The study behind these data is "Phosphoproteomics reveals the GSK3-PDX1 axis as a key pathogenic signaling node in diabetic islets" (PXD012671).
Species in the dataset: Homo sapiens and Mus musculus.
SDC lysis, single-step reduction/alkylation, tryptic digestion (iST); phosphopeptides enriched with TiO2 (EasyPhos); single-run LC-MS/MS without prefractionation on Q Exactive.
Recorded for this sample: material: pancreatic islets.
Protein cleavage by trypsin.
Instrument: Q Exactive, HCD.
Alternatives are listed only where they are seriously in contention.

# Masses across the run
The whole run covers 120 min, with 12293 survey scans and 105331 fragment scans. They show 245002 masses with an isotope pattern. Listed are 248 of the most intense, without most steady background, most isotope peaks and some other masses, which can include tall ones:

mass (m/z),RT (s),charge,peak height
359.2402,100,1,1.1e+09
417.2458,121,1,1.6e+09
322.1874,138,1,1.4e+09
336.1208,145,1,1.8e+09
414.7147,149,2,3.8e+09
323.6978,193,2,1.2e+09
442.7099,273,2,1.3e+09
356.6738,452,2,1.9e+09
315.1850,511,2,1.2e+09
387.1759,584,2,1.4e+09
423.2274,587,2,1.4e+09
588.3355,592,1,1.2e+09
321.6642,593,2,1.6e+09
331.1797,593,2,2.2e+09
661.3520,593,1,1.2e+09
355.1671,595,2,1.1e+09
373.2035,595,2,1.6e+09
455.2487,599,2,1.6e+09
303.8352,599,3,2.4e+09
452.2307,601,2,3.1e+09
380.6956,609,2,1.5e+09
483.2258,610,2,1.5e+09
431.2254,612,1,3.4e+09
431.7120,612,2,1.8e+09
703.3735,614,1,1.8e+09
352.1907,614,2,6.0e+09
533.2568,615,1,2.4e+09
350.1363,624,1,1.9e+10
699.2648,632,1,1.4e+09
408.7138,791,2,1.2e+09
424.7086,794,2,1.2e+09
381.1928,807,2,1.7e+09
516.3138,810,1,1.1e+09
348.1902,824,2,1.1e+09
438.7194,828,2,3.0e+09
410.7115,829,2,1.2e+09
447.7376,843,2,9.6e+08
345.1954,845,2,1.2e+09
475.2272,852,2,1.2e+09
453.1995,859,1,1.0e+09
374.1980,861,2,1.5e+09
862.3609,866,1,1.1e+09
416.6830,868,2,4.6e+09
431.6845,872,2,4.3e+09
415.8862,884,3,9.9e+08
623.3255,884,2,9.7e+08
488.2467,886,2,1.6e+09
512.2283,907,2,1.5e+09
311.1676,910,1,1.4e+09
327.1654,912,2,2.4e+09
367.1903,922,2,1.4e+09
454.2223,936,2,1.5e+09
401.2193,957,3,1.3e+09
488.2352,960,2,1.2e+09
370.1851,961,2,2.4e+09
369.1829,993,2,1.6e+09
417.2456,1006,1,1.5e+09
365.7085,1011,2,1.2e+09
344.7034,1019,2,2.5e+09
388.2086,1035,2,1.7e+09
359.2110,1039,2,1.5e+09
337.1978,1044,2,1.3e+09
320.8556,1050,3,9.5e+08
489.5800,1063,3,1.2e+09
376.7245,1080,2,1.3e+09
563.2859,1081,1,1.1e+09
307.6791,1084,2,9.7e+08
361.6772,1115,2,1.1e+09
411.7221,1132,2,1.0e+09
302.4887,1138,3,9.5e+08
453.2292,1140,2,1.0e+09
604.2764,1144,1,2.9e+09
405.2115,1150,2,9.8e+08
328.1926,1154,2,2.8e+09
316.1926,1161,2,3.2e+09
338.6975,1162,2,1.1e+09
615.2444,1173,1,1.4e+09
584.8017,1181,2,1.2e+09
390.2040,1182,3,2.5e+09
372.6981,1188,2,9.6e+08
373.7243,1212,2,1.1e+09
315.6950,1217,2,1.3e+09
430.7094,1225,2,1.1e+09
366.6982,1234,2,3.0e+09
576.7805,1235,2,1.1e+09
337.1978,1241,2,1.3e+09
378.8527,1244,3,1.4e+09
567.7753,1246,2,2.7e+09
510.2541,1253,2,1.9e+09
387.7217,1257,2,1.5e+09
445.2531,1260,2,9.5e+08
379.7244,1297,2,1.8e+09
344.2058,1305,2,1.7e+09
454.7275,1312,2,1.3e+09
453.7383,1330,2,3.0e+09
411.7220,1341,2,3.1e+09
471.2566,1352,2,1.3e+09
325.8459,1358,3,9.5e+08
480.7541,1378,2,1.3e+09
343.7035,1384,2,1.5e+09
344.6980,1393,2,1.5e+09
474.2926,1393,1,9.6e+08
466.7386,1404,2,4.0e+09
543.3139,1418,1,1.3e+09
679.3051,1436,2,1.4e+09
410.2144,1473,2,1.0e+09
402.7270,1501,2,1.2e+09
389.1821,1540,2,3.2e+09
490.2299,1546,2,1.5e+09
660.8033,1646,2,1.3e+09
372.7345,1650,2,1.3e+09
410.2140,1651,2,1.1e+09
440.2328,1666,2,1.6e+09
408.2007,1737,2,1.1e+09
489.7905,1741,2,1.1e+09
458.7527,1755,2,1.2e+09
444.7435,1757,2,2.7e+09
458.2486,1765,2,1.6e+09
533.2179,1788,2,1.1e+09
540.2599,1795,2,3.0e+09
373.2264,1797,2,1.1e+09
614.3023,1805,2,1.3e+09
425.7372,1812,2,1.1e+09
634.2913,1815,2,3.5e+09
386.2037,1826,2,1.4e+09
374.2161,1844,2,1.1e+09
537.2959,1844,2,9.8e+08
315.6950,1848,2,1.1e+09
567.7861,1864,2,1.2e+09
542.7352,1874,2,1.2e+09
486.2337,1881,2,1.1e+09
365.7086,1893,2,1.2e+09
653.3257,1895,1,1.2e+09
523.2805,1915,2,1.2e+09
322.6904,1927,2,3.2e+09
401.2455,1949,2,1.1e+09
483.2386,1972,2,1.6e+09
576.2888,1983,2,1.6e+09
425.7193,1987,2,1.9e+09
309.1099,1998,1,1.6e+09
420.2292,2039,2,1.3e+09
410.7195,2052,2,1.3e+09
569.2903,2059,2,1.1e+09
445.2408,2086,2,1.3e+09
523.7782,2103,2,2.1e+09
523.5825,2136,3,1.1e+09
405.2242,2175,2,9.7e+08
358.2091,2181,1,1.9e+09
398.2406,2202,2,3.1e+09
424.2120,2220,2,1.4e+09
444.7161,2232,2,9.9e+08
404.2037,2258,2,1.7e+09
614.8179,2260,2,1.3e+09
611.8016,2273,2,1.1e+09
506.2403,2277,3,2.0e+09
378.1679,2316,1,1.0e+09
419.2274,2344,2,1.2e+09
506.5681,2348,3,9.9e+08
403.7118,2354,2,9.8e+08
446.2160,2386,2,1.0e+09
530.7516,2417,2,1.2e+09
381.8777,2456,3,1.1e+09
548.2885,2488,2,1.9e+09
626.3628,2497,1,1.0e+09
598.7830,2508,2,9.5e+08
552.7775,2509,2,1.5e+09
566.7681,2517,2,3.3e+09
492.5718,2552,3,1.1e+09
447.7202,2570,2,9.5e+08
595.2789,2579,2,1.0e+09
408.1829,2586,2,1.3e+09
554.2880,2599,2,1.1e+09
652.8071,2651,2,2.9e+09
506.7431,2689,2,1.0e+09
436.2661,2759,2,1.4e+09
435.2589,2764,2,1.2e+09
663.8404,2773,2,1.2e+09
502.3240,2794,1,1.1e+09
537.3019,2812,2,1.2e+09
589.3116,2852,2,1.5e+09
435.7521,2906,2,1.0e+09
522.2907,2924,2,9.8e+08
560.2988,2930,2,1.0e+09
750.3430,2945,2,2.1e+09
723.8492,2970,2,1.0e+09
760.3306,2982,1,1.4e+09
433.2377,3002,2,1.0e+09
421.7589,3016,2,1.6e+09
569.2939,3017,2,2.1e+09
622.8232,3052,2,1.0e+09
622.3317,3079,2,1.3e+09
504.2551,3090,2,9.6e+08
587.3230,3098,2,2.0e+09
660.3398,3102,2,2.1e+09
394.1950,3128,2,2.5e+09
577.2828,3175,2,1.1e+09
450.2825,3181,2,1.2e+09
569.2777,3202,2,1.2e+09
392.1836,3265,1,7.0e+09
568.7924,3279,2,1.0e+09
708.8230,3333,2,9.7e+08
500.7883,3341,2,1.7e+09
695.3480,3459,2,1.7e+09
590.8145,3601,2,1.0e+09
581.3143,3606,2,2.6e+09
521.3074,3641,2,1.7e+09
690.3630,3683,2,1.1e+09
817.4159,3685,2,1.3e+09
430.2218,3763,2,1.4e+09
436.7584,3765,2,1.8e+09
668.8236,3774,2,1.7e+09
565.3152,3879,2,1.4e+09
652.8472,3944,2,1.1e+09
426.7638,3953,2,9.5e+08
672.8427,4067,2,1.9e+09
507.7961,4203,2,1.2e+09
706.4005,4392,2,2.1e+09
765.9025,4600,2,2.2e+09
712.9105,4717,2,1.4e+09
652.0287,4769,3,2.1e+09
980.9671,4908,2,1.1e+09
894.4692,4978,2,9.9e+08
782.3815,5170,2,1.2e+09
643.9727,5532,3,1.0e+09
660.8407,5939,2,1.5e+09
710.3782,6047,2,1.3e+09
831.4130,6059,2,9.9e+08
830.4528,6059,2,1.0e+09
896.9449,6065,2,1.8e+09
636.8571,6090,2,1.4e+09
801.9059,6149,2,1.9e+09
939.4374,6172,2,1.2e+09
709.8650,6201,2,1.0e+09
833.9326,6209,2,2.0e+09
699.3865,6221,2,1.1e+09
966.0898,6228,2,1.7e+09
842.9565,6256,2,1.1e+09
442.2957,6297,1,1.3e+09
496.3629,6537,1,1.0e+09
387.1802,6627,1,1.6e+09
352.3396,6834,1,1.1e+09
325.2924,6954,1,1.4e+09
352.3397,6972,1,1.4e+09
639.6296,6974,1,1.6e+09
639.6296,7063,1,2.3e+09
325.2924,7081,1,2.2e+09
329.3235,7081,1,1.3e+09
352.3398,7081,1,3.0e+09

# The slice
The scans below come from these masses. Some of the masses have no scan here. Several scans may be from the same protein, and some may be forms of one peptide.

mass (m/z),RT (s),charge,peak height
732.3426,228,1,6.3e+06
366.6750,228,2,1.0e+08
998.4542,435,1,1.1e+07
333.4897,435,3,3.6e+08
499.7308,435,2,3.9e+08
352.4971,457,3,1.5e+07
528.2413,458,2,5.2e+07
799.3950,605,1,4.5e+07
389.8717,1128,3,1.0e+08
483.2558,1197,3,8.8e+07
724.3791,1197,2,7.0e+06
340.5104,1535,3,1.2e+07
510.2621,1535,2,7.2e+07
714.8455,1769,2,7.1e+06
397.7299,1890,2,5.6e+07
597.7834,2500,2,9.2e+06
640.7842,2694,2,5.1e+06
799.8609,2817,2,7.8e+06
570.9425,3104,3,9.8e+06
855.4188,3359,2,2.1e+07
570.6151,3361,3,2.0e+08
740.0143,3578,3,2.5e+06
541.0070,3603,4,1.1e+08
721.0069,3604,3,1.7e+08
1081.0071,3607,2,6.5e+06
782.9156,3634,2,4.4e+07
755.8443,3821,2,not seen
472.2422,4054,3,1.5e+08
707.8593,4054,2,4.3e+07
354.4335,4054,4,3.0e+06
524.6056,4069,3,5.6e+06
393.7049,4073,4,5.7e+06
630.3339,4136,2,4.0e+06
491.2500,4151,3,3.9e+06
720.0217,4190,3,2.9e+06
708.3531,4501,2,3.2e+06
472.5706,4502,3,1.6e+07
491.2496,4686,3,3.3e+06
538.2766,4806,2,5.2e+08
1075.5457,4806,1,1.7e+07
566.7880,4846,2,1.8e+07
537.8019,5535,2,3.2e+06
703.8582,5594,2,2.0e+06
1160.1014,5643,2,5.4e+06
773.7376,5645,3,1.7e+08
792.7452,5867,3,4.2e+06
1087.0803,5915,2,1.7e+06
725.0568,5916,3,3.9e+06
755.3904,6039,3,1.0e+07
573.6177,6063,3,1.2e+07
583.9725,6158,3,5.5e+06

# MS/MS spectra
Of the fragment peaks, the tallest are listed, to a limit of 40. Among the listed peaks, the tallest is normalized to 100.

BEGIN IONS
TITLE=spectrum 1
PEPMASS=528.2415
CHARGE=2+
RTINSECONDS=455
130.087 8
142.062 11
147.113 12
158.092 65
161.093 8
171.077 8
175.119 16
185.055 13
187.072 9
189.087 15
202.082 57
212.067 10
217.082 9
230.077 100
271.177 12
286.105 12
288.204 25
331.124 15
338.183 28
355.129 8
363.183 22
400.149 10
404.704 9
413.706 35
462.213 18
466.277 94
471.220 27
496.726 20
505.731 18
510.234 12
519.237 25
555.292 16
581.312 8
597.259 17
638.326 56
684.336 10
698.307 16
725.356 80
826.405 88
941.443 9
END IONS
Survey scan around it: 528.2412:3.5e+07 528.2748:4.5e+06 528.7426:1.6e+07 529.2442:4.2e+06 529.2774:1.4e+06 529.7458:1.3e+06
Assignments: {"y1+": 147.113, "y3+": 466.277, "y5+": 638.326, "y6+": 725.356, "y6++": 363.183, "y7+": 826.405, "y7++": 413.706, "y8++": 471.220, "b2+": 230.077, "b3+": 331.124, "y1-NH3+": 130.087, "y7-H2O++": 404.704, "y8-H2O++": 462.213, "b2-H2O+": 212.067, "b4-H2O+": 400.149, "a2+": 202.082, "parent-H2O++": 519.237, "internal TS-CO": 161.093, "internal TS-H2O": 171.077, "internal TS": 189.087, "internal DT": 217.082}
ID: (+57.02)-GDTSGDYRK - 0.85
Source protein: Annexin A4 (ANXA4, P09525) (or a close relative)

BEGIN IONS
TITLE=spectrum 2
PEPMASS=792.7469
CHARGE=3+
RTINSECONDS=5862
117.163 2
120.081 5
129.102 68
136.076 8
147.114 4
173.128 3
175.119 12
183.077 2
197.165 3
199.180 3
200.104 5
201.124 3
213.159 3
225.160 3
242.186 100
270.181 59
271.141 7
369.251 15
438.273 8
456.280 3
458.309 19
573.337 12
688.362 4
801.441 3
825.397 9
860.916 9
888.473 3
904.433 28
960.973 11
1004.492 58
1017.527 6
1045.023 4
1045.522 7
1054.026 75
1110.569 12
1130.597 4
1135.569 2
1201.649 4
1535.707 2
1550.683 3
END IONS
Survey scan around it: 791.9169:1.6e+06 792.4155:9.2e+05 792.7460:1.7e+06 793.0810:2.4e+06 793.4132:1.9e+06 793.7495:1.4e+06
Assignments: {"y1+": 175.119, "y4+": 458.309, "y5+": 573.337, "y6+": 688.362, "y7+": 801.441, "y10+": 1135.569, "y15++": 825.397, "y16++": 860.916, "y17++": 904.433, "y18++": 960.973, "y19++": 1004.492, "y20++": 1054.026, "y21++": 1110.569, "b2+": 270.181, "b3+": 369.251, "b4+": 456.280, "y20-H2O++": 1045.023, "b4-H2O+": 438.273, "a1+": 129.102, "a2+": 242.186, "internal SL-CO": 173.128, "internal SL": 201.124, "internal LV": 213.159, "imm. Y": 136.076, "y20-H2O++ M+1": 1045.522}
ID: (+57.02)-VLVSLSAGGRDEGNYLDDALVR - 0.85
Source protein: Annexin A4 (ANXA4, P09525)

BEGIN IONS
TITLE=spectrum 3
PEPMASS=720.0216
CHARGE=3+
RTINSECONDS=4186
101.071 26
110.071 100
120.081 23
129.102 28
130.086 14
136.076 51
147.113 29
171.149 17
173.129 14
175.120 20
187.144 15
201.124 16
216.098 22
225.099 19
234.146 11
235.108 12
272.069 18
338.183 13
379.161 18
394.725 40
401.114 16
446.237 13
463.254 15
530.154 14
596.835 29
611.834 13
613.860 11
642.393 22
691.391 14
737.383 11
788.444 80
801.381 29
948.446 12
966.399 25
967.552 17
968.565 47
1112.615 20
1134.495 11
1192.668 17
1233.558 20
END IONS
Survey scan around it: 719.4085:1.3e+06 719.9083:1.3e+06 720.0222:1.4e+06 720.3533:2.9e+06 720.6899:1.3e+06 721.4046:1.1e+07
Assignments: {"y1+": 147.113, "y6+": 691.391, "y7+": 788.444, "y7++": 394.725, "y8++": 463.254, "y11+": 1192.668, "y11++": 596.835, "b2+": 272.069, "b3+": 401.114, "b4+": 530.154, "b8+": 966.399, "b10+": 1134.495, "b11+": 1233.558, "y1-H2O+": 129.102, "y1-NH3+": 130.086, "internal SH": 225.099, "internal SF": 235.108, "internal SHI": 338.183, "imm. H": 110.071, "imm. F": 120.081}
ID: C(+57.02)Q(-17.03)EEVSHIPAVHPGSFRPK - 0.75
Source protein: HLA class II histocompatibility antigen gamma chain (CD74, P04233), if the peptide is right

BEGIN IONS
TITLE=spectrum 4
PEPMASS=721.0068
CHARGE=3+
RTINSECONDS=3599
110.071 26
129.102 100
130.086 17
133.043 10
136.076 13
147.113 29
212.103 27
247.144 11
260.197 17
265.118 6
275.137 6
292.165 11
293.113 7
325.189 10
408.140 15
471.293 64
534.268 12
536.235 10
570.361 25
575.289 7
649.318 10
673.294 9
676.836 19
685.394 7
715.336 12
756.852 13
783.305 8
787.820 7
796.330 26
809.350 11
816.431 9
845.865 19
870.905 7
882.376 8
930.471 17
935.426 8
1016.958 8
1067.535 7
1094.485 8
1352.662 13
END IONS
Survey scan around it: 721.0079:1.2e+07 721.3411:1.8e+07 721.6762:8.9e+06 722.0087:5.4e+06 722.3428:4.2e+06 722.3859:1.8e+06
Assignments: {"y1+": 147.113, "y2+": 260.197, "y4+": 471.293, "y5+": 570.361, "y6+": 685.394, "y7+": 816.431, "y8+": 930.471, "y9+": 1067.535, "y9++": 534.268, "y12+": 1352.662, "y12++": 676.836, "y13++": 756.852, "y15++": 870.905, "y16++": 935.426, "y17++": 1016.958, "b2+": 292.165, "b4+": 536.235, "b5+": 649.318, "b6+": 809.350, "b9+": 1094.485, "b11++": 673.294, "b13++": 796.330, "b14++": 845.865, "y1-H2O+": 129.102, "y1-NH3+": 130.086, "b2-NH3+": 275.137, "b13-NH3++": 787.820, "parent-NH3+++": 715.336, "internal PN": 212.103, "internal YE-CO": 265.118, "internal YE": 293.113, "internal PNI": 325.189, "internal YED": 408.140, "imm. H": 110.071, "imm. C(cam)": 133.043, "imm. Y": 136.076}
ID: KYEDIC(+57.02)PSTHNMDVPNIK - 0.99
Source protein: Eukaryotic translation initiation factor 5A-1 (EIF5A, P63241) (or a close relative)

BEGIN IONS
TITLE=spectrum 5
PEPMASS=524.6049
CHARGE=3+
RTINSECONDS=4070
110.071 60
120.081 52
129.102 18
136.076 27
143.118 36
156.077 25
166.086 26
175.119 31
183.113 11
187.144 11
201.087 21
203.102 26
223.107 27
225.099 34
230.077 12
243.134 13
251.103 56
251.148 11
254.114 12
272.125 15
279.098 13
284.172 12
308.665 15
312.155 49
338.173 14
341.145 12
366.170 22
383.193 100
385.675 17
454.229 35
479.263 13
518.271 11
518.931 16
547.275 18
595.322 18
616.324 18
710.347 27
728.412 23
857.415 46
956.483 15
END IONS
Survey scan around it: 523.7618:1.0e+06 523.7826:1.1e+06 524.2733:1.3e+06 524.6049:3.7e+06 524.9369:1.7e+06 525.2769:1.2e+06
Assignments: {"y1+": 175.119, "y4+": 595.322, "y5+": 710.347, "y6+": 857.415, "y7+": 956.483, "y8++": 547.275, "b4+": 479.263, "b5+": 616.324, "b5++": 308.665, "a2+": 225.099, "parent-NH3+++": 518.931, "imm. H": 110.071, "imm. F": 120.081, "imm. Y": 136.076}
ID: N(+0.98)HLLHVFDEYKR - 0.95
Source protein: Annexin A4 (ANXA4, P09525)

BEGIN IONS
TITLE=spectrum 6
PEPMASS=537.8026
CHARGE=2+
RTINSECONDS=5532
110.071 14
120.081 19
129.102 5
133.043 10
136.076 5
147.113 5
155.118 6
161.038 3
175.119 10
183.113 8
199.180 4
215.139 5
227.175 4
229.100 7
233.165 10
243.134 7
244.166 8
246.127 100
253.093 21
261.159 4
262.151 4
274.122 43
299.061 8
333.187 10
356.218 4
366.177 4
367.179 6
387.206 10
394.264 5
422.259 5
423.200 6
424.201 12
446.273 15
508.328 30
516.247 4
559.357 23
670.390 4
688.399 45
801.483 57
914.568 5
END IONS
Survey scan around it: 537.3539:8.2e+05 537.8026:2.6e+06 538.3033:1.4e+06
Assignments: {"y1+": 175.119, "y2+": 262.151, "y3+": 333.187, "y4+": 446.273, "y5+": 559.357, "y6+": 688.399, "y7+": 801.483, "y8+": 914.568, "b2+": 274.122, "b3+": 387.206, "b4+": 516.247, "y6-H2O+": 670.390, "a1+": 133.043, "a2+": 246.127, "internal LI-CO": 199.180, "internal IE-CO": 215.139, "internal LI": 227.175, "internal IE": 243.134, "internal LIE": 356.218}
ID: C(+57.02)LIEILASR - 0.99
Source protein: Annexin A4 (ANXA4, P09525) (or a close relative)

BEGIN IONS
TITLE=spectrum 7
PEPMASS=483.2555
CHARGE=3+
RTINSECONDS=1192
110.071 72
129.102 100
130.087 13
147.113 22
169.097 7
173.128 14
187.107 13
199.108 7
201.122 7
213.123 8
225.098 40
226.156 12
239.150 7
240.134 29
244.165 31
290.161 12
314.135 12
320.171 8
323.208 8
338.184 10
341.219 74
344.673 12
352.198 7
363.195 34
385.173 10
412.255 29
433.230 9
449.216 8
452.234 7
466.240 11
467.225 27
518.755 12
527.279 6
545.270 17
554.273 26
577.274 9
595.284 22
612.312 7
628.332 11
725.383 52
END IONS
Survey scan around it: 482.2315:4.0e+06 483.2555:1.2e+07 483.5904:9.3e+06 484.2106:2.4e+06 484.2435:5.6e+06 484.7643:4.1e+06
Assignments: {"y1+": 147.113, "y2+": 244.165, "y3+": 341.219, "y4+": 412.255, "y5+": 527.279, "y6+": 628.332, "y7+": 725.383, "y7++": 363.195, "b2+": 225.098, "b3+": 338.184, "b4+": 467.225, "b5+": 595.284, "b9++": 518.755, "b10++": 554.273, "y1-H2O+": 129.102, "y1-NH3+": 130.087, "y2-H2O+": 226.156, "y3-H2O+": 323.208, "b3-H2O+": 320.171, "b4-H2O+": 449.216, "b5-H2O+": 577.274, "b8-H2O++": 452.234, "b10-H2O++": 545.270, "internal AP": 169.097, "internal SL-CO": 173.128, "internal PT": 199.108, "internal SL": 201.122, "internal PTD": 314.135, "internal PTDA": 385.173, "imm. H": 110.071}
ID: HSLEQKPTDAPPK - 0.99
Source protein: HLA class II histocompatibility antigen gamma chain (CD74, P04233)

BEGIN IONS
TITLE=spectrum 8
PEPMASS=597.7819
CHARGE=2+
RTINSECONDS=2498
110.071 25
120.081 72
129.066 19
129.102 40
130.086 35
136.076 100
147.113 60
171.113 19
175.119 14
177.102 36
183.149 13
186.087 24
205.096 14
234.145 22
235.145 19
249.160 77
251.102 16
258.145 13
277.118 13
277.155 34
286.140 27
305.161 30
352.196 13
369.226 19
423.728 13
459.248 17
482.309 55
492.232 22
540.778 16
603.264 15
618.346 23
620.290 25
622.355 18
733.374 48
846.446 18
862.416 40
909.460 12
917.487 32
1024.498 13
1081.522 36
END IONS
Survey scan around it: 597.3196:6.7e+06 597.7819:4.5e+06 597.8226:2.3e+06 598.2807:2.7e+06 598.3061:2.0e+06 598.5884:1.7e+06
Assignments: {"y1+": 147.113, "y2+": 234.145, "y4+": 492.232, "y5+": 620.290, "y6+": 733.374, "y7+": 862.416, "b2+": 129.066, "b3+": 186.087, "y1-H2O+": 129.102, "y1-NH3+": 130.086, "y5-NH3+": 603.264, "imm. F": 120.081}
ID: AGGFEIQEESK - 0.90
Source protein: Protein mono-ADP-ribosyltransferase PARP9 (PARP9, Q8IXQ6)

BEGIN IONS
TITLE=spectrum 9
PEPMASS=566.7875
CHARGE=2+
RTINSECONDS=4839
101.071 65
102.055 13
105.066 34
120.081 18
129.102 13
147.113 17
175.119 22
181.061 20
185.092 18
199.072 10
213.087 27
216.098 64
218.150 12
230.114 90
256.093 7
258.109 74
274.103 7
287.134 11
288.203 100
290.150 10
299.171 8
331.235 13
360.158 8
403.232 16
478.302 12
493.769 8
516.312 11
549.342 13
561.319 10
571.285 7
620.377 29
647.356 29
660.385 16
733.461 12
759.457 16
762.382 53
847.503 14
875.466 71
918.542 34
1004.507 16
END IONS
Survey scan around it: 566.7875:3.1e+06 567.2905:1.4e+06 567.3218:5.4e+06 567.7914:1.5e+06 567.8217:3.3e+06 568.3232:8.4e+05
Assignments: {"y1+": 175.119, "y2+": 288.203, "y3+": 403.232, "y4+": 516.312, "y5+": 647.356, "y6+": 762.382, "y7+": 875.466, "y8+": 1004.507, "b2+": 258.109, "a1+": 101.071, "a2+": 230.114, "internal IDM": 360.158, "imm. E": 102.055}
ID: (+57.02)-AEIDMLDIR - 0.85
Source protein: Annexin A4 (ANXA4, P09525)

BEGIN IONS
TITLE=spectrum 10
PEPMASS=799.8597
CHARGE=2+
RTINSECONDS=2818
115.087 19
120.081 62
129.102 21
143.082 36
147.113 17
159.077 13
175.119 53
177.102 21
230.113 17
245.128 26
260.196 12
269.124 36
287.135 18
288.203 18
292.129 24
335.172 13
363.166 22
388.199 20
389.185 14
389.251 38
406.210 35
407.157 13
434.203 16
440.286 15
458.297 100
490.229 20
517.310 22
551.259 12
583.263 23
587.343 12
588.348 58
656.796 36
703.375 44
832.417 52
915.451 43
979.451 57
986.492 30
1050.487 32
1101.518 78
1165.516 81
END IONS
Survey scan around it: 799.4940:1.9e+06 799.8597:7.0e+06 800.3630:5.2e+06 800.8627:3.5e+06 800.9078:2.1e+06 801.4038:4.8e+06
Assignments: {"y1+": 175.119, "y2+": 288.203, "y3+": 389.251, "y4+": 517.310, "y5+": 588.348, "y6+": 703.375, "y7+": 832.417, "y8+": 979.451, "y8++": 490.229, "y9+": 1050.487, "y10+": 1165.516, "y10++": 583.263, "y11++": 656.796, "b2+": 143.082, "b3+": 230.113, "b4+": 287.135, "b5+": 434.203, "y8-CH4SO+": 915.451, "y9-CH4SO+": 986.492, "y10-CH4SO+": 1101.518, "y10-CH4SO++": 551.259, "b4-H2O+": 269.124, "a2+": 115.087, "a5+": 406.210, "internal AS": 159.077, "internal SGF": 292.129, "internal ASGF": 363.166, "internal SGFN(+0.98)": 407.157, "imm. F": 120.081}
ID: AASGFN(+0.98)AM(+15.99)EDAQTLR - 0.99
Source protein: Annexin A4 (ANXA4, P09525)

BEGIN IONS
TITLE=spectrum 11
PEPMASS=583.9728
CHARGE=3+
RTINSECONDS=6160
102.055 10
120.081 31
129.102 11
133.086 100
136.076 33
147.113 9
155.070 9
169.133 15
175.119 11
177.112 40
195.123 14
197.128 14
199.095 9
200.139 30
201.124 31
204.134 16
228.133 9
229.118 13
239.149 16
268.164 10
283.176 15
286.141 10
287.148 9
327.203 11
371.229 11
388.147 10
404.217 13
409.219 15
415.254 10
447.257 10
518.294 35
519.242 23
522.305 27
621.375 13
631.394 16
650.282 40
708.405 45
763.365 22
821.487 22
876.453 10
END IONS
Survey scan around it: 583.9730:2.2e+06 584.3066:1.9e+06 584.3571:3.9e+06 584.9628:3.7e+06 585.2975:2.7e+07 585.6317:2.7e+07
Assignments: {"y1+": 175.119, "y3+": 409.219, "y4+": 522.305, "y5+": 621.375, "y6+": 708.405, "y7+": 821.487, "b2+": 228.133, "a2+": 200.139, "internal SVLA": 371.229, "internal VLAY": 447.257, "imm. E": 102.055, "imm. Y": 136.076}
ID: (+57.02)-GLGTDEDAIISVLAYR - 0.35
Source protein: Annexin A4 (ANXA4, P09525), if the peptide is right

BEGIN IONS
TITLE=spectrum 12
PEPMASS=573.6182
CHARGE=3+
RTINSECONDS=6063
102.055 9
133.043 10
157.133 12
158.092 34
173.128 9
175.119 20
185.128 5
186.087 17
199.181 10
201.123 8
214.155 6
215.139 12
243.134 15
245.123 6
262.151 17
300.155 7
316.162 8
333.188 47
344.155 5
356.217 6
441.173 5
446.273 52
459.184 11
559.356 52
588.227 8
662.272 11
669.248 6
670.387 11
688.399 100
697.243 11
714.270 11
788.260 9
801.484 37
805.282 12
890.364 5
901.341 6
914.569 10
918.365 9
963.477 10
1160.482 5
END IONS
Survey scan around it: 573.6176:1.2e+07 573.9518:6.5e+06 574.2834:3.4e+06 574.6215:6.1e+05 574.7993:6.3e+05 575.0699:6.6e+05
Against scan 6, this peptide measures about 644.24 Da heavier. Shared peaks include scan 6's y1+, y2+, y3+, y4+, y5+, y6+, y7+ and y8+. Shifted by that mass: that scan's b2+ to 918.365 (b9+ here), b4+ to 1160.482 (b11+ here).
Assignments: {"y1+": 175.119, "y2+": 262.151, "y3+": 333.188, "y4+": 446.273, "y5+": 559.356, "y6+": 688.399, "y7+": 801.484, "y8+": 914.569, "b2+": 186.087, "b4+": 344.155, "b5+": 459.184, "b6+": 588.227, "b8+": 805.282, "b9+": 918.365, "b11+": 1160.482, "y2-NH3+": 245.123, "y3-NH3+": 316.162, "y6-H2O+": 670.387, "b5-H2O+": 441.173, "a2+": 158.092, "a9+": 890.364, "internal LA-CO": 157.133, "internal LA": 185.128, "internal IE-CO": 215.139, "internal IE": 243.134, "internal LIE": 356.217, "imm. E": 102.055, "imm. C(cam)": 133.043}
ID: (+57.02)-GAGTDEGC(+57.02)LIEILASR - 0.70
Source protein: Annexin A4 (ANXA4, P09525), if the peptide is right

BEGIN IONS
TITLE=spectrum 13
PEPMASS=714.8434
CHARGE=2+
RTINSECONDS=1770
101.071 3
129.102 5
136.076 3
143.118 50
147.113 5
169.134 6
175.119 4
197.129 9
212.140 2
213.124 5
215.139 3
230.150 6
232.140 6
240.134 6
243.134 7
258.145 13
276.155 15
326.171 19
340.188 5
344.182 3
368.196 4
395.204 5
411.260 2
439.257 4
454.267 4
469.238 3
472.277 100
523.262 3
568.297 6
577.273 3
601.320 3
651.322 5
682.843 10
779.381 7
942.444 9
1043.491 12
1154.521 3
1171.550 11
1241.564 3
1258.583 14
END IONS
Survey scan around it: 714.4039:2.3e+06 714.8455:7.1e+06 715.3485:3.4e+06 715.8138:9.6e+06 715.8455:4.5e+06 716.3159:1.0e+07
Assignments: {"y1+": 175.119, "y2+": 232.140, "y3+": 395.204, "y4+": 523.262, "y5+": 651.322, "y6+": 779.381, "y7+": 942.444, "y8+": 1043.491, "y9+": 1171.550, "y10+": 1258.583, "b2+": 258.145, "y9-NH3+": 1154.521, "y9-H2O++": 577.273, "y10-NH3+": 1241.564, "b2-H2O+": 240.134, "b3-H2O+": 368.196, "b4-H2O+": 469.238, "a1+": 143.118, "a2+": 230.150, "imm. Q": 101.071, "imm. Y": 136.076}
ID: (+57.02)-ISQTYQQQYGR - 0.80
Source protein: Annexin A4 (ANXA4, P09525), if the peptide is right

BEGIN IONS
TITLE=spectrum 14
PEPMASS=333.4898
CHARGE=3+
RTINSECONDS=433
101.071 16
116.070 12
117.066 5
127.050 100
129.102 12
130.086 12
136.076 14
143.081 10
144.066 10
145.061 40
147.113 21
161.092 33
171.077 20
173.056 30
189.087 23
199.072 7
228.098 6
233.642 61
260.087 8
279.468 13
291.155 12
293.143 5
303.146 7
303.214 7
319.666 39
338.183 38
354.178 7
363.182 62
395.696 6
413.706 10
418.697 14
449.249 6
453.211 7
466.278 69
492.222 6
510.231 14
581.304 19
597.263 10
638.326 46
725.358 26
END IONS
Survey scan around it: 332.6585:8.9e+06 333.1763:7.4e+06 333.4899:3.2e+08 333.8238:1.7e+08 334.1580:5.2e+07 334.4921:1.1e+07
Relative to scan 1, the neutral mass is about 57.02 Da lighter. The peaks in common include that scan's y1+, y3+, y5+, y6+, y6++ and y7++. Shifted by that mass: that scan's b2+ to 173.056.
Assignments: {"y1+": 147.113, "y2+": 303.214, "y3+": 466.278, "y3++": 233.642, "y4+": 581.304, "y4++": 291.155, "y5+": 638.326, "y5++": 319.666, "y6+": 725.358, "y6++": 363.182, "y7++": 413.706, "b2+": 173.056, "y1-H2O+": 129.102, "y1-NH3+": 130.086, "y3-NH3+": 449.249, "y6-H2O++": 354.178, "a2+": 145.061, "internal TS-CO": 161.092, "internal TS-H2O": 171.077, "internal TS": 189.087, "internal SGD": 260.087, "internal GDYR": 492.222, "imm. Y": 136.076}
ID: GDTSGDYRK - 0.99
Source protein: Annexin A4 (ANXA4, P09525) (or a close relative)

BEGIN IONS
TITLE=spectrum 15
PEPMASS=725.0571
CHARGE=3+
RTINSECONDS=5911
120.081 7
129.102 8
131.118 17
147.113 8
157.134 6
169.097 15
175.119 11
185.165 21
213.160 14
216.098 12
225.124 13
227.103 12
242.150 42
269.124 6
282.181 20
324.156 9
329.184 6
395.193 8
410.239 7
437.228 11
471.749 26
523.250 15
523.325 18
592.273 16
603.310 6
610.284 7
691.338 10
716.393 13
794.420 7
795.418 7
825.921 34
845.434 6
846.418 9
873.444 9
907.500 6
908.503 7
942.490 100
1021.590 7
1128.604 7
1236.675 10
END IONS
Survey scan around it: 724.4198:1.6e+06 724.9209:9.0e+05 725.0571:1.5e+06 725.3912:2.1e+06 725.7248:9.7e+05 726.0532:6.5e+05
Assignments: {"y1+": 175.119, "y5+": 603.310, "y6+": 716.393, "y7+": 845.434, "y8+": 942.490, "y8++": 471.749, "y15++": 825.921, "b2+": 242.150, "b4+": 410.239, "b5+": 523.325, "b2-NH3+": 225.124, "internal PA": 169.097, "internal QS": 216.098, "internal PE": 227.103, "internal PAL": 282.181, "internal PPE": 324.156, "internal PPEA": 395.193, "internal PPEAQ": 523.250, "internal PPEAQS": 610.284}
ID: LQPALPPEAQSVPELEEVAR - 0.90
Source protein: RelA-associated inhibitor (PPP1R13L, Q8WUF5)

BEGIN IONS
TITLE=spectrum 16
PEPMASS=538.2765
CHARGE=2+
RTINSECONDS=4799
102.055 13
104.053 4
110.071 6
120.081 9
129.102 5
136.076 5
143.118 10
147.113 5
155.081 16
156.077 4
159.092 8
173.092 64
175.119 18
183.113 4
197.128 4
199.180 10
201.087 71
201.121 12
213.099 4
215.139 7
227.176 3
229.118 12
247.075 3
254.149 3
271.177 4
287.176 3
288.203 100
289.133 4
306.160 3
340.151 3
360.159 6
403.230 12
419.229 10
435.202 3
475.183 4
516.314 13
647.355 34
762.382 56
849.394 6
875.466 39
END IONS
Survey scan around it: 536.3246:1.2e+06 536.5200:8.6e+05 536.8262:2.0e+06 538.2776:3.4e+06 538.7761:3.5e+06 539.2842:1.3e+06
Compared with scan 9, this peptide measures about 57.02 Da lighter. Shared peaks include that scan's y1+, y2+, y3+, y4+, y5+, y6+ and y7+. Moved by the same mass: that scan's b2+ to 201.087.
Assignments: {"y1+": 175.119, "y2+": 288.203, "y3+": 403.230, "y4+": 516.314, "y5+": 647.355, "y6+": 762.382, "y7+": 875.466, "b2+": 201.087, "y2-NH3+": 271.177, "a2+": 173.092, "internal ID": 229.118, "internal DM": 247.075, "internal IDM": 360.159, "internal DMLD": 475.183, "imm. E": 102.055, "imm. M": 104.053}
ID: AEIDMLDIR - 0.99
Source protein: Annexin A4 (ANXA4, P09525)

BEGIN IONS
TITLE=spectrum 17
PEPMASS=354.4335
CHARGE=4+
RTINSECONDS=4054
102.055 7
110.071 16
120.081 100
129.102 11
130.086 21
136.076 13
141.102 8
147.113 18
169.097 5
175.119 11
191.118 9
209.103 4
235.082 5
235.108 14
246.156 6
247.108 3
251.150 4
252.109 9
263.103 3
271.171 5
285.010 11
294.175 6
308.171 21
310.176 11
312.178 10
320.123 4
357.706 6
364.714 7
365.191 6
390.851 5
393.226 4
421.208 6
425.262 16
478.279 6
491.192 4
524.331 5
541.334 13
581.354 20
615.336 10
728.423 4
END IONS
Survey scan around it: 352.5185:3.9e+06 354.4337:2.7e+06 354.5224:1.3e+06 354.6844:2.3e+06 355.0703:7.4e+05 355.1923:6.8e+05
Assignments: {"y1+": 147.113, "y2+": 310.176, "b2+": 252.109, "b3+": 365.191, "b4+": 478.279, "b5+": 615.336, "b5++": 308.171, "b6++": 357.706, "y1-H2O+": 129.102, "y1-NH3+": 130.086, "y3-H2O+": 421.208, "b2-NH3+": 235.082, "internal FD-CO": 235.108, "internal HL": 251.150, "internal FD": 263.103, "imm. E": 102.055, "imm. H": 110.071, "imm. F": 120.081, "imm. Y": 136.076}
ID: NHLLHVFDEYK - 0.99
Source protein: Annexin A4 (ANXA4, P09525)

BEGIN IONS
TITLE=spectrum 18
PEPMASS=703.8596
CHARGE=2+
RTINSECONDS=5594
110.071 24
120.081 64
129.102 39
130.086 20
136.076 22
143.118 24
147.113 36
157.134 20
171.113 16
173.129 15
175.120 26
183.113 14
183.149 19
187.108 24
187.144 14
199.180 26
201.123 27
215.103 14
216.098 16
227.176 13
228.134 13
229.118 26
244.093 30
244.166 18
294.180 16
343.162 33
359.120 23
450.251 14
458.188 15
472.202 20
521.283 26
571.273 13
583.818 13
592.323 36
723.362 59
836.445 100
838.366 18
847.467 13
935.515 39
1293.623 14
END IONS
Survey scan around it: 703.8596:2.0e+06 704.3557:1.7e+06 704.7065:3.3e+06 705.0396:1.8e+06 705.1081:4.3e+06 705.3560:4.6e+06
Assignments: {"y1+": 175.120, "y3+": 450.251, "y4+": 521.283, "y5+": 592.323, "y6+": 723.362, "y7+": 836.445, "y8+": 935.515, "y11+": 1293.623, "b2+": 229.118, "b3+": 343.162, "b4+": 472.202, "b5+": 571.273, "a2+": 201.123, "internal NE-CO": 216.098, "internal NE": 244.093, "internal DNE": 359.120, "internal DNEV": 458.188, "imm. F": 120.081}
ID: IDNEVLMAAFQR - 0.99
Source protein: Protein mono-ADP-ribosyltransferase PARP9 (PARP9, Q8IXQ6)

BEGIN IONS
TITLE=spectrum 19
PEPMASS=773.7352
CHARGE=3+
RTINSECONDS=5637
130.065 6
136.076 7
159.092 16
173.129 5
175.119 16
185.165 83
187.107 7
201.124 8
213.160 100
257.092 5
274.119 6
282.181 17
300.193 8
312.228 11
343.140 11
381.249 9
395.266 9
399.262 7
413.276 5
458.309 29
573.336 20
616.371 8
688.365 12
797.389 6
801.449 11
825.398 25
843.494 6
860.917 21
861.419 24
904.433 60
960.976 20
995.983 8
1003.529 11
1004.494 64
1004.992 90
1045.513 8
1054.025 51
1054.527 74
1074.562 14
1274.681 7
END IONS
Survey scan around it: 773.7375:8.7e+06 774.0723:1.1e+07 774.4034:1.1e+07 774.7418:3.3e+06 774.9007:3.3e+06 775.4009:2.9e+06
Compared with scan 2, this peptide measures about 57.04 Da lighter. The peaks in common include scan 2's y6+, y7+, y15++, y16++, y17++, y18++, y19++ and y20++.
Assignments: {"y1+": 175.119, "y4+": 458.309, "y5+": 573.336, "y6+": 688.365, "y7+": 801.449, "y15++": 825.398, "y16++": 860.917, "y17++": 904.433, "y18++": 960.976, "y19++": 1004.494, "y20++": 1054.025, "b2+": 213.160, "b3+": 312.228, "b4+": 399.262, "y19-NH3++": 995.983, "y20-NH3++": 1045.513, "b4-H2O+": 381.249, "a2+": 185.165, "internal SL-CO": 173.129, "internal VS": 187.107, "internal SL": 201.124, "internal LVS-H2O": 282.181, "internal LVS": 300.193, "internal LVSL": 413.276, "imm. Y": 136.076, "y16++ M+1": 861.419, "y19++ M+1": 1004.992, "y20++ M+1": 1054.527}
ID: VLVSLSAGGRDEGNYLDDALVR - 0.99
Source protein: Annexin A4 (ANXA4, P09525)

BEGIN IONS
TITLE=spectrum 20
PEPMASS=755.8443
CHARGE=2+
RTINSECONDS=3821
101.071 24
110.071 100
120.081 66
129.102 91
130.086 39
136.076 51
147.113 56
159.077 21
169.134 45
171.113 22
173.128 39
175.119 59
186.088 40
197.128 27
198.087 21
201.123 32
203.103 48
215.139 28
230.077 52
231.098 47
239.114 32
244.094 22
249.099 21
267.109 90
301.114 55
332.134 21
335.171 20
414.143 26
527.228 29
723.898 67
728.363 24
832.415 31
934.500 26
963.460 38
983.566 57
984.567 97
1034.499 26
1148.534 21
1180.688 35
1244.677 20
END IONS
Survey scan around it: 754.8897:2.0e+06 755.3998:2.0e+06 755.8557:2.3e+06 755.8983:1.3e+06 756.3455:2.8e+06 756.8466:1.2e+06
Assignments: {"y1+": 175.119, "y7+": 832.415, "y8+": 963.460, "y9+": 1034.499, "y10+": 1148.534, "b2+": 159.077, "b3-H2O+": 198.087, "imm. Q": 101.071, "imm. F": 120.081}
ID: ASGFNAMEDAQTLR - 0.90
Source protein: Annexin A4 (ANXA4, P09525)

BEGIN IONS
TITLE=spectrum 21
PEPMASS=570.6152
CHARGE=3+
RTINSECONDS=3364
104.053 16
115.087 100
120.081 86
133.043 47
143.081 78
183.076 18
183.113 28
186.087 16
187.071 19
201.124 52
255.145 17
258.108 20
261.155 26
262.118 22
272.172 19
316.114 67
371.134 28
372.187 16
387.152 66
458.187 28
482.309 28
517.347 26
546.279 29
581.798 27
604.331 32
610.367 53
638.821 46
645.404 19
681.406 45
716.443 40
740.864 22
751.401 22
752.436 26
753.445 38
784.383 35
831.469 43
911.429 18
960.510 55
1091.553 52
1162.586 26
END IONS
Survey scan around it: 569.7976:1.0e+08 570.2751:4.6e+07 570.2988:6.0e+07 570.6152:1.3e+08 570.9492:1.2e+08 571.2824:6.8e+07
Assignments: {"y4+": 517.347, "y5+": 645.404, "y6+": 716.443, "y7+": 831.469, "y8+": 960.510, "y9+": 1091.553, "y9++": 546.279, "y10+": 1162.586, "y10++": 581.798, "y11++": 638.821, "y13++": 740.864, "y14++": 784.383, "b2+": 143.081, "a2+": 115.087, "internal NA": 186.087, "internal DA": 187.071, "internal FN": 262.118, "internal EDA": 316.114, "imm. M": 104.053, "imm. F": 120.081}
ID: AASGFNAMEDAQTLRK - 0.99
Source protein: Annexin A4 (ANXA4, P09525)

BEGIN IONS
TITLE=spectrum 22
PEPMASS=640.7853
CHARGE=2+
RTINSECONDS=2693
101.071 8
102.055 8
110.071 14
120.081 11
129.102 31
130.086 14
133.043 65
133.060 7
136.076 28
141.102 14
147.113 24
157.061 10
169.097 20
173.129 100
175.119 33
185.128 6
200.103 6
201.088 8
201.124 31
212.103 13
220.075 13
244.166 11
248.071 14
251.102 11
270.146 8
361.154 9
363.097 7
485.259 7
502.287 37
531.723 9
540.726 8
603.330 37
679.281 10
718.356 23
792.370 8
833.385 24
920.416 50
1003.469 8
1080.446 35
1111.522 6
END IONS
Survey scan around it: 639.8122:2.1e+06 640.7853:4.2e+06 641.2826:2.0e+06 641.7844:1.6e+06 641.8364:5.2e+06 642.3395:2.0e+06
Assignments: {"y1+": 175.119, "y5+": 603.330, "y6+": 718.356, "y7+": 833.385, "y8+": 920.416, "y9+": 1080.446, "y9++": 540.726, "b2+": 201.124, "b3+": 361.154, "y4-NH3+": 485.259, "y9-H2O++": 531.723, "a2+": 173.129, "internal C(+57.02)S-CO": 220.075, "internal C(+57.02)S": 248.071, "internal C(+57.02)SD": 363.097, "imm. C(cam)": 133.043}
ID: SLC(+57.02)SDDTPMVR - 0.99
Source protein: Serine/threonine-protein phosphatase 2A 65 kDa regulatory subunit A beta isoform (PPP2R1B, P30154)

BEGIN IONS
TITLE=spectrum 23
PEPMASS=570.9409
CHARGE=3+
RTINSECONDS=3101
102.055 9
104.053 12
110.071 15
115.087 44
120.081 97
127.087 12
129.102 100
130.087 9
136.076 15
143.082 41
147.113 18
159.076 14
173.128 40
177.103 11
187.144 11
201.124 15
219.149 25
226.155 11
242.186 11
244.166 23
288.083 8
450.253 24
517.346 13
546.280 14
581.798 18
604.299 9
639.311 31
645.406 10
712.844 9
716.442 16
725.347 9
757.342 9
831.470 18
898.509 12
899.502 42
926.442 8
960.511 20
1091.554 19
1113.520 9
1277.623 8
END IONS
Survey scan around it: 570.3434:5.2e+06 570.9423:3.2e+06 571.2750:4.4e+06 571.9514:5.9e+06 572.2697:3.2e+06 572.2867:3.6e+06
Compared with scan 21, the neutral mass is about 0.98 Da heavier. The peaks in common include that scan's y4+, y5+, y6+, y7+, y8+, y9+, y9++ and y10++. Moved by the same mass, divided by the ion's charge: that scan's y11++ to 639.311.
Assignments: {"y1+": 147.113, "y4+": 517.346, "y5+": 645.406, "y6+": 716.442, "y7+": 831.470, "y8+": 960.511, "y9+": 1091.554, "y9++": 546.280, "y10++": 581.798, "y11+": 1277.623, "y11++": 639.311, "y12++": 712.844, "b2+": 143.082, "y1-H2O+": 129.102, "y1-NH3+": 130.087, "a2+": 115.087, "internal AS": 159.076, "imm. E": 102.055, "imm. M": 104.053, "imm. F": 120.081}
ID: AASGFN(+0.98)AMEDAQTLRK - 0.99
Source protein: Annexin A4 (ANXA4, P09525)

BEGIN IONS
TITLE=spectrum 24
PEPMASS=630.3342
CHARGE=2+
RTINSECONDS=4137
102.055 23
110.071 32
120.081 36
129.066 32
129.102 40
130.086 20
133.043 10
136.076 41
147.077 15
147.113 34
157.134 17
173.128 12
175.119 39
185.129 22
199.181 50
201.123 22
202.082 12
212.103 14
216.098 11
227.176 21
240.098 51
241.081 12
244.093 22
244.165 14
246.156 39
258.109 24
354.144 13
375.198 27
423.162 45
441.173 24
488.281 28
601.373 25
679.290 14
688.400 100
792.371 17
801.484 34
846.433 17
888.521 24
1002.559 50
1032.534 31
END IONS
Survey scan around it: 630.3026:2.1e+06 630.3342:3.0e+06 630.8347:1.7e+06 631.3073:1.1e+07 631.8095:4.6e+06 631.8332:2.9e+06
Assignments: {"y1+": 175.119, "y2+": 246.156, "y3+": 375.198, "y4+": 488.281, "y5+": 601.373, "y6+": 688.400, "y7+": 801.484, "y8+": 888.521, "y9+": 1002.559, "b2+": 258.109, "b2-H2O+": 240.098, "b2-NH3+": 241.081, "b3-H2O+": 354.144, "b4-H2O+": 441.173, "a1+": 102.055, "internal SL-CO": 173.128, "internal LL-CO": 199.181, "internal SL": 201.123, "internal NS": 202.082, "internal LL": 227.176}
ID: EQNSLSLLEAR - 0.99
Source protein: Arginine/serine-rich protein PNISR (PNISR, Q8TF01)

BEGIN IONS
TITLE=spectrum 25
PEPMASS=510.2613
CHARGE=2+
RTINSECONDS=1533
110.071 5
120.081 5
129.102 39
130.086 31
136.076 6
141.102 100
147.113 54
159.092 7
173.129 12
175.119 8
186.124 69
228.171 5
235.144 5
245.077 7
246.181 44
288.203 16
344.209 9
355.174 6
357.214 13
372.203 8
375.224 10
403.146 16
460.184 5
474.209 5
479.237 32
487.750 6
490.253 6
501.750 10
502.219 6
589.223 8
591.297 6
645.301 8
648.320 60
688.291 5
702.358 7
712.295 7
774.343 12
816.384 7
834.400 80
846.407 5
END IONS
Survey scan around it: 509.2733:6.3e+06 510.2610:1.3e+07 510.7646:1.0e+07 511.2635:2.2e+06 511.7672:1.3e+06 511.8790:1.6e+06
Assignments: {"y1+": 147.113, "y2+": 246.181, "y3+": 375.224, "y4+": 490.253, "y5+": 591.297, "y6+": 648.320, "y7+": 834.400, "b1+": 186.124, "b2+": 372.203, "b5+": 645.301, "b6+": 774.343, "y1-H2O+": 129.102, "y1-NH3+": 130.086, "y2-H2O+": 228.171, "y3-H2O+": 357.214, "y7-H2O+": 816.384, "b2-NH3+": 355.174, "a2+": 344.209, "parent-NH3++": 501.750, "internal DE": 245.077, "internal GTDE": 403.146, "internal WGTD": 460.184, "imm. W": 159.092}
ID: (+57.02)-KWGTDEVK - 0.90
Source protein: Annexin A4 (ANXA4, P09525)

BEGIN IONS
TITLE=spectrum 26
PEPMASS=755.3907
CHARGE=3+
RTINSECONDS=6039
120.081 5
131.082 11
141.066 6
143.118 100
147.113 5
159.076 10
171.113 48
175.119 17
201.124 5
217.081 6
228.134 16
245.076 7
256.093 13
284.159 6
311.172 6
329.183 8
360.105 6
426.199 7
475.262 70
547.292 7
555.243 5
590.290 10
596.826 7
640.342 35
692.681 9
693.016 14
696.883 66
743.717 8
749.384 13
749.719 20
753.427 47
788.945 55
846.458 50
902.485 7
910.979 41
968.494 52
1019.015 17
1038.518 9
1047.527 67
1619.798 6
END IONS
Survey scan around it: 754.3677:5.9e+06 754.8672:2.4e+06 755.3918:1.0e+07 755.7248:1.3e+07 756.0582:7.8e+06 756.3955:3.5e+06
Assignments: {"y1+": 175.119, "y4+": 475.262, "y5+": 590.290, "y9++": 547.292, "y10++": 596.826, "y11++": 640.342, "y12++": 696.883, "y13++": 753.427, "y14++": 788.945, "y15++": 846.458, "y16++": 910.979, "y17++": 968.494, "y18++": 1019.015, "y19++": 1047.527, "b2+": 171.113, "b3+": 228.134, "b4+": 329.183, "y19-H2O++": 1038.518, "b4-H2O+": 311.172, "b5-H2O+": 426.199, "b6-H2O+": 555.243, "a2+": 143.118, "parent-H2O+++": 749.384, "parent-NH3+++": 749.719, "internal GT-CO": 131.082, "internal GT-H2O": 141.066, "internal GT": 159.076, "internal IS": 201.124, "internal TD": 217.081, "internal DE": 245.076, "internal DED": 360.105}
ID: GLGTDEDAIISVLAYRN(+0.98)TAQR - 0.95
Source protein: Annexin A4 (ANXA4, P09525)

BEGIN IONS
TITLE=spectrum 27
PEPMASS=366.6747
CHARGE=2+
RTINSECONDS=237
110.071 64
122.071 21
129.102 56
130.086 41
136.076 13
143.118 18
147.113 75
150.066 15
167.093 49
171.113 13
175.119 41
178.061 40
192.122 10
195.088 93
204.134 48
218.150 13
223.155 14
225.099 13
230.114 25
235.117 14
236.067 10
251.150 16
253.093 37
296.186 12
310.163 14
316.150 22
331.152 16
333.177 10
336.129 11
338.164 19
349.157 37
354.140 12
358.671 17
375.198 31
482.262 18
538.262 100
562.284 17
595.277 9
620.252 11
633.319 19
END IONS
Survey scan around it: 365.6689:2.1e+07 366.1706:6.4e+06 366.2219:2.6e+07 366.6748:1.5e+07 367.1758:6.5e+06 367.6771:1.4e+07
Assignments: {"y3+": 230.114, "y7+": 538.262, "b2+": 195.088, "b4-H2O+": 331.152, "a2+": 167.093, "imm. H": 110.071}
ID: HGGPGPGGP - 0.95
Source protein: RelA-associated inhibitor (PPP1R13L, Q8WUF5)

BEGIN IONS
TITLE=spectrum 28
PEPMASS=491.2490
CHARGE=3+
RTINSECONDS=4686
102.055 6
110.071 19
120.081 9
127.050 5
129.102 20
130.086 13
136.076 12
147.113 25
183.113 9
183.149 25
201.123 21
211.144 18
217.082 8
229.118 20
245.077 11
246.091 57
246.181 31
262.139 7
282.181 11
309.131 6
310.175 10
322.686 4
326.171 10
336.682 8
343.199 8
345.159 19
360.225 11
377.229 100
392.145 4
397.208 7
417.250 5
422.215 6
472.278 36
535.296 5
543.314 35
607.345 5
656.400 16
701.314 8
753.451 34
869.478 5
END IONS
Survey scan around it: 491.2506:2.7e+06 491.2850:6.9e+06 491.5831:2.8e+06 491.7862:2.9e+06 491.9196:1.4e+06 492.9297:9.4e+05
Relative to scan 17, this peptide measures about 57.02 Da heavier. Shared peaks include that scan's y1+ and y2+. Shifted by that mass, divided by the ion's charge: scan 17's b2+ to 309.131, b3+ to 422.215, b4+ to 535.296, b5++ to 336.682.
Assignments: {"y1+": 147.113, "y2+": 310.175, "y5+": 701.314, "b2+": 309.131, "b3+": 422.215, "b4+": 535.296, "b5++": 336.682, "y1-H2O+": 129.102, "y1-NH3+": 130.086, "imm. E": 102.055, "imm. H": 110.071, "imm. F": 120.081, "imm. Y": 136.076}
ID: (+57.02)-NHLLHVFDEYK - 0.50; or NH(+57.02)LLHVFDEYK - 0.20
The site of the modification is ambiguous.
Source protein: Annexin A4 (ANXA4, P09525), if the peptide is right

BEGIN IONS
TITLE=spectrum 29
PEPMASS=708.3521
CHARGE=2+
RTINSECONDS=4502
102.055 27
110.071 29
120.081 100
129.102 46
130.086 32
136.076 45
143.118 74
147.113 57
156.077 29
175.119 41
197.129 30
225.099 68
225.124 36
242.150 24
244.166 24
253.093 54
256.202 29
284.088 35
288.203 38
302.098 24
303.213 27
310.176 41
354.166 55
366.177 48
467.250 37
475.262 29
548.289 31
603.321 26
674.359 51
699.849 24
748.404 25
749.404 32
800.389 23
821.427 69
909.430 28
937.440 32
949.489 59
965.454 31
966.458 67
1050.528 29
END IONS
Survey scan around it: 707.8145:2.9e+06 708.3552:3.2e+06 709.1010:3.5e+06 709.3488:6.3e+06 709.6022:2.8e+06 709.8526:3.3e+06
Relative to scan 17, the neutral mass is about 0.98 Da heavier. Recurring here: that scan's y1+ and y2+. Moved by the same mass: that scan's b2+ to 253.093, b3+ to 366.177.
Assignments: {"y1+": 147.113, "y2+": 310.176, "y6+": 800.389, "y7+": 937.440, "y8+": 1050.528, "b2+": 253.093, "b3+": 366.177, "y1-H2O+": 129.102, "y1-NH3+": 130.086, "a2+": 225.099, "imm. E": 102.055, "imm. H": 110.071, "imm. F": 120.081, "imm. Y": 136.076}
ID: N(+0.98)HLLHVFDEYK - 0.95
Source protein: Annexin A4 (ANXA4, P09525)

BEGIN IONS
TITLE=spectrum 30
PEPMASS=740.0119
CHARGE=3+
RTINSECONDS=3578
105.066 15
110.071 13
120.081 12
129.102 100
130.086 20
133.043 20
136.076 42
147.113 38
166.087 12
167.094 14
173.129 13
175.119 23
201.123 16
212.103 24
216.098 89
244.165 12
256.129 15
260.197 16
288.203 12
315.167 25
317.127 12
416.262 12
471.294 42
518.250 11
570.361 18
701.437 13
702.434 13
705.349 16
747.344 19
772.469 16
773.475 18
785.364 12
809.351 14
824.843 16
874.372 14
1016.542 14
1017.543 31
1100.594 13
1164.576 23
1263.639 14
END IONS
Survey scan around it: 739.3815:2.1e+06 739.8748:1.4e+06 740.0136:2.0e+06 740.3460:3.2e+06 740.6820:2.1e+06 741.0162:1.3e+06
Assignments: {"y1+": 147.113, "y2+": 260.197, "y4+": 471.294, "y5+": 570.361, "y12++": 705.349, "y13++": 785.364, "b6+": 809.351, "b13++": 824.843, "b14++": 874.372, "y1-H2O+": 129.102, "y1-NH3+": 130.086, "imm. H": 110.071, "imm. C(cam)": 133.043, "imm. Y": 136.076}
ID: KYEDIC(+57.02)PSTH(+57.02)NMDVPNIK - 0.30; or KYEDIC(+57.02)PSTHNM(+57.02)DVPNIK - 0.05
The site of the modification is ambiguous.
Source protein: Eukaryotic translation initiation factor 5A-1 (EIF5A, P63241) (or a close relative), if the peptide is right

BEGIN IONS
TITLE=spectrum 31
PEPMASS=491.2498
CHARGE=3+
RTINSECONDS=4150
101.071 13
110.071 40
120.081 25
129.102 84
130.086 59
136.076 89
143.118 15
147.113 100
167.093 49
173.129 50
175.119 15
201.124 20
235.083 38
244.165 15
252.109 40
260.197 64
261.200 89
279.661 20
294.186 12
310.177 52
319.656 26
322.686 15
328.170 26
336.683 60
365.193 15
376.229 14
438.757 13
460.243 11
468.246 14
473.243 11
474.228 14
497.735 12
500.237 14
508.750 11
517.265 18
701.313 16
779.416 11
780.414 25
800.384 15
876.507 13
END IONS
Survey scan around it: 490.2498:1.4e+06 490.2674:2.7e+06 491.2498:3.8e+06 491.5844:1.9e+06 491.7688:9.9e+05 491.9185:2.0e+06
Relative to scan 17, the neutral mass is about 57.02 Da heavier. Shared peaks include that scan's b2+, b3+, y1+ and y2+. Shifted by that mass, divided by the ion's charge: scan 17's b5++ to 336.683.
Assignments: {"y1+": 147.113, "y2+": 310.177, "y5+": 701.313, "y6+": 800.384, "y7++": 497.735, "b2+": 252.109, "b3+": 365.193, "b5++": 336.683, "b8++": 517.265, "y1-H2O+": 129.102, "y1-NH3+": 130.086, "b2-NH3+": 235.083, "b5-NH3++": 328.170, "b8-NH3++": 508.750, "imm. H": 110.071, "imm. F": 120.081, "imm. Y": 136.076}
ID: NHLLH(+57.02)VFDEYK - 0.90
Source protein: Annexin A4 (ANXA4, P09525)

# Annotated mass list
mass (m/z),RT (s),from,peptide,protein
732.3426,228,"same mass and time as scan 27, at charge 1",HGGPGPGGP,PPP1R13L
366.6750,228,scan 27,HGGPGPGGP,PPP1R13L
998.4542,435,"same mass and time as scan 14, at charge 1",GDTSGDYRK,ANXA4 (or a close relative)
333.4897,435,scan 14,GDTSGDYRK,ANXA4 (or a close relative)
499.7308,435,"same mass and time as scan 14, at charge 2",GDTSGDYRK,ANXA4 (or a close relative)
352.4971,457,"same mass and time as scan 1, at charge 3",(+57.02)-GDTSGDYRK,ANXA4 (or a close relative)
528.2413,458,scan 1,(+57.02)-GDTSGDYRK,ANXA4 (or a close relative)
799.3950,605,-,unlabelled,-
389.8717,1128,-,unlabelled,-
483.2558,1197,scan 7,HSLEQKPTDAPPK,CD74
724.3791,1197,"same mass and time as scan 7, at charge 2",HSLEQKPTDAPPK,CD74
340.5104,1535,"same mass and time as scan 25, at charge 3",(+57.02)-KWGTDEVK,ANXA4
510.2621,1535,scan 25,(+57.02)-KWGTDEVK,ANXA4
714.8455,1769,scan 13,(+57.02)-ISQTYQQQYGR (uncertain),"ANXA4, if the peptide is right"
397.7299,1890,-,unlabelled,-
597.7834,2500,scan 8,AGGFEIQEESK,PARP9
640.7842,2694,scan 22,SLC(+57.02)SDDTPMVR,PPP2R1B
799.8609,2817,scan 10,AASGFN(+0.98)AM(+15.99)EDAQTLR,ANXA4
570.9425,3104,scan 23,AASGFN(+0.98)AMEDAQTLRK,ANXA4
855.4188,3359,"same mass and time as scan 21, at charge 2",AASGFNAMEDAQTLRK,ANXA4
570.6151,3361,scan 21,AASGFNAMEDAQTLRK,ANXA4
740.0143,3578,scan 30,KYEDIC(+57.02)PSTH(+57.02)NMDVPNIK (only a guess),"EIF5A (or a close relative), if the peptide is right"
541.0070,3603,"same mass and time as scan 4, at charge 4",KYEDIC(+57.02)PSTHNMDVPNIK,EIF5A (or a close relative)
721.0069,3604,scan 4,KYEDIC(+57.02)PSTHNMDVPNIK,EIF5A (or a close relative)
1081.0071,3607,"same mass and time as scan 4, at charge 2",KYEDIC(+57.02)PSTHNMDVPNIK,EIF5A (or a close relative)
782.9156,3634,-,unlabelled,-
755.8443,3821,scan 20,ASGFNAMEDAQTLR,ANXA4
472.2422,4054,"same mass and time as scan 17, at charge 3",NHLLHVFDEYK,ANXA4
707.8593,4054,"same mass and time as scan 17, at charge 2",NHLLHVFDEYK,ANXA4
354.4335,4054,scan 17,NHLLHVFDEYK,ANXA4
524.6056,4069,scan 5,N(+0.98)HLLHVFDEYKR,ANXA4
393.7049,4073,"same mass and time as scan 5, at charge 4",N(+0.98)HLLHVFDEYKR,ANXA4
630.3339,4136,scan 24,EQNSLSLLEAR,PNISR
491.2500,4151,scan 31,NHLLH(+57.02)VFDEYK,ANXA4
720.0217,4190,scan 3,C(+57.02)Q(-17.03)EEVSHIPAVHPGSFRPK (uncertain),"CD74, if the peptide is right"
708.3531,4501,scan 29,N(+0.98)HLLHVFDEYK,ANXA4
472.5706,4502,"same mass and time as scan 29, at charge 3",N(+0.98)HLLHVFDEYK,ANXA4
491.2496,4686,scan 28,(+57.02)-NHLLHVFDEYK (uncertain),"ANXA4, if the peptide is right"
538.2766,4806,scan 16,AEIDMLDIR,ANXA4
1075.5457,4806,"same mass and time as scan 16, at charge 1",AEIDMLDIR,ANXA4
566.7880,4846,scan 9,(+57.02)-AEIDMLDIR,ANXA4
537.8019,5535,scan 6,C(+57.02)LIEILASR,ANXA4 (or a close relative)
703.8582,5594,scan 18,IDNEVLMAAFQR,PARP9
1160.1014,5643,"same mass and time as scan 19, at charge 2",VLVSLSAGGRDEGNYLDDALVR,ANXA4
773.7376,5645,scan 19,VLVSLSAGGRDEGNYLDDALVR,ANXA4
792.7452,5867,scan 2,(+57.02)-VLVSLSAGGRDEGNYLDDALVR,ANXA4
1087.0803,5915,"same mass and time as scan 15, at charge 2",LQPALPPEAQSVPELEEVAR,PPP1R13L
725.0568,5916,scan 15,LQPALPPEAQSVPELEEVAR,PPP1R13L
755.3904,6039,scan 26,GLGTDEDAIISVLAYRN(+0.98)TAQR,ANXA4
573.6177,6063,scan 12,(+57.02)-GAGTDEGC(+57.02)LIEILASR (uncertain),"ANXA4, if the peptide is right"
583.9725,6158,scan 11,(+57.02)-GLGTDEDAIISVLAYR (only a guess),"ANXA4, if the peptide is right"

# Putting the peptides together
- Scans 1, 2, 5, 6, 9, 10, 14, 16, 17, 19, 20, 21, 23, 25, 26, 29 and 31: 11 peptides of Annexin A4 (ANXA4, P09525). These scans cover residues 10-25, 29-49, 108-116, 151-172, 185-192, 203-214, 276-284 and 301-309 of its 319 residues. 2 of the peptides could also come from a close relative. Scans 11, 12, 13 and 28 may belong here too.
- Scans 8 and 18: 2 peptides of Protein mono-ADP-ribosyltransferase PARP9 (PARP9, Q8IXQ6). These scans cover residues 156-166 and 674-685 of its 854 residues.
- Scans 15 and 27: 2 peptides of RelA-associated inhibitor (PPP1R13L, Q8WUF5). These scans cover residues 493-512 and 554-562 of its 828 residues.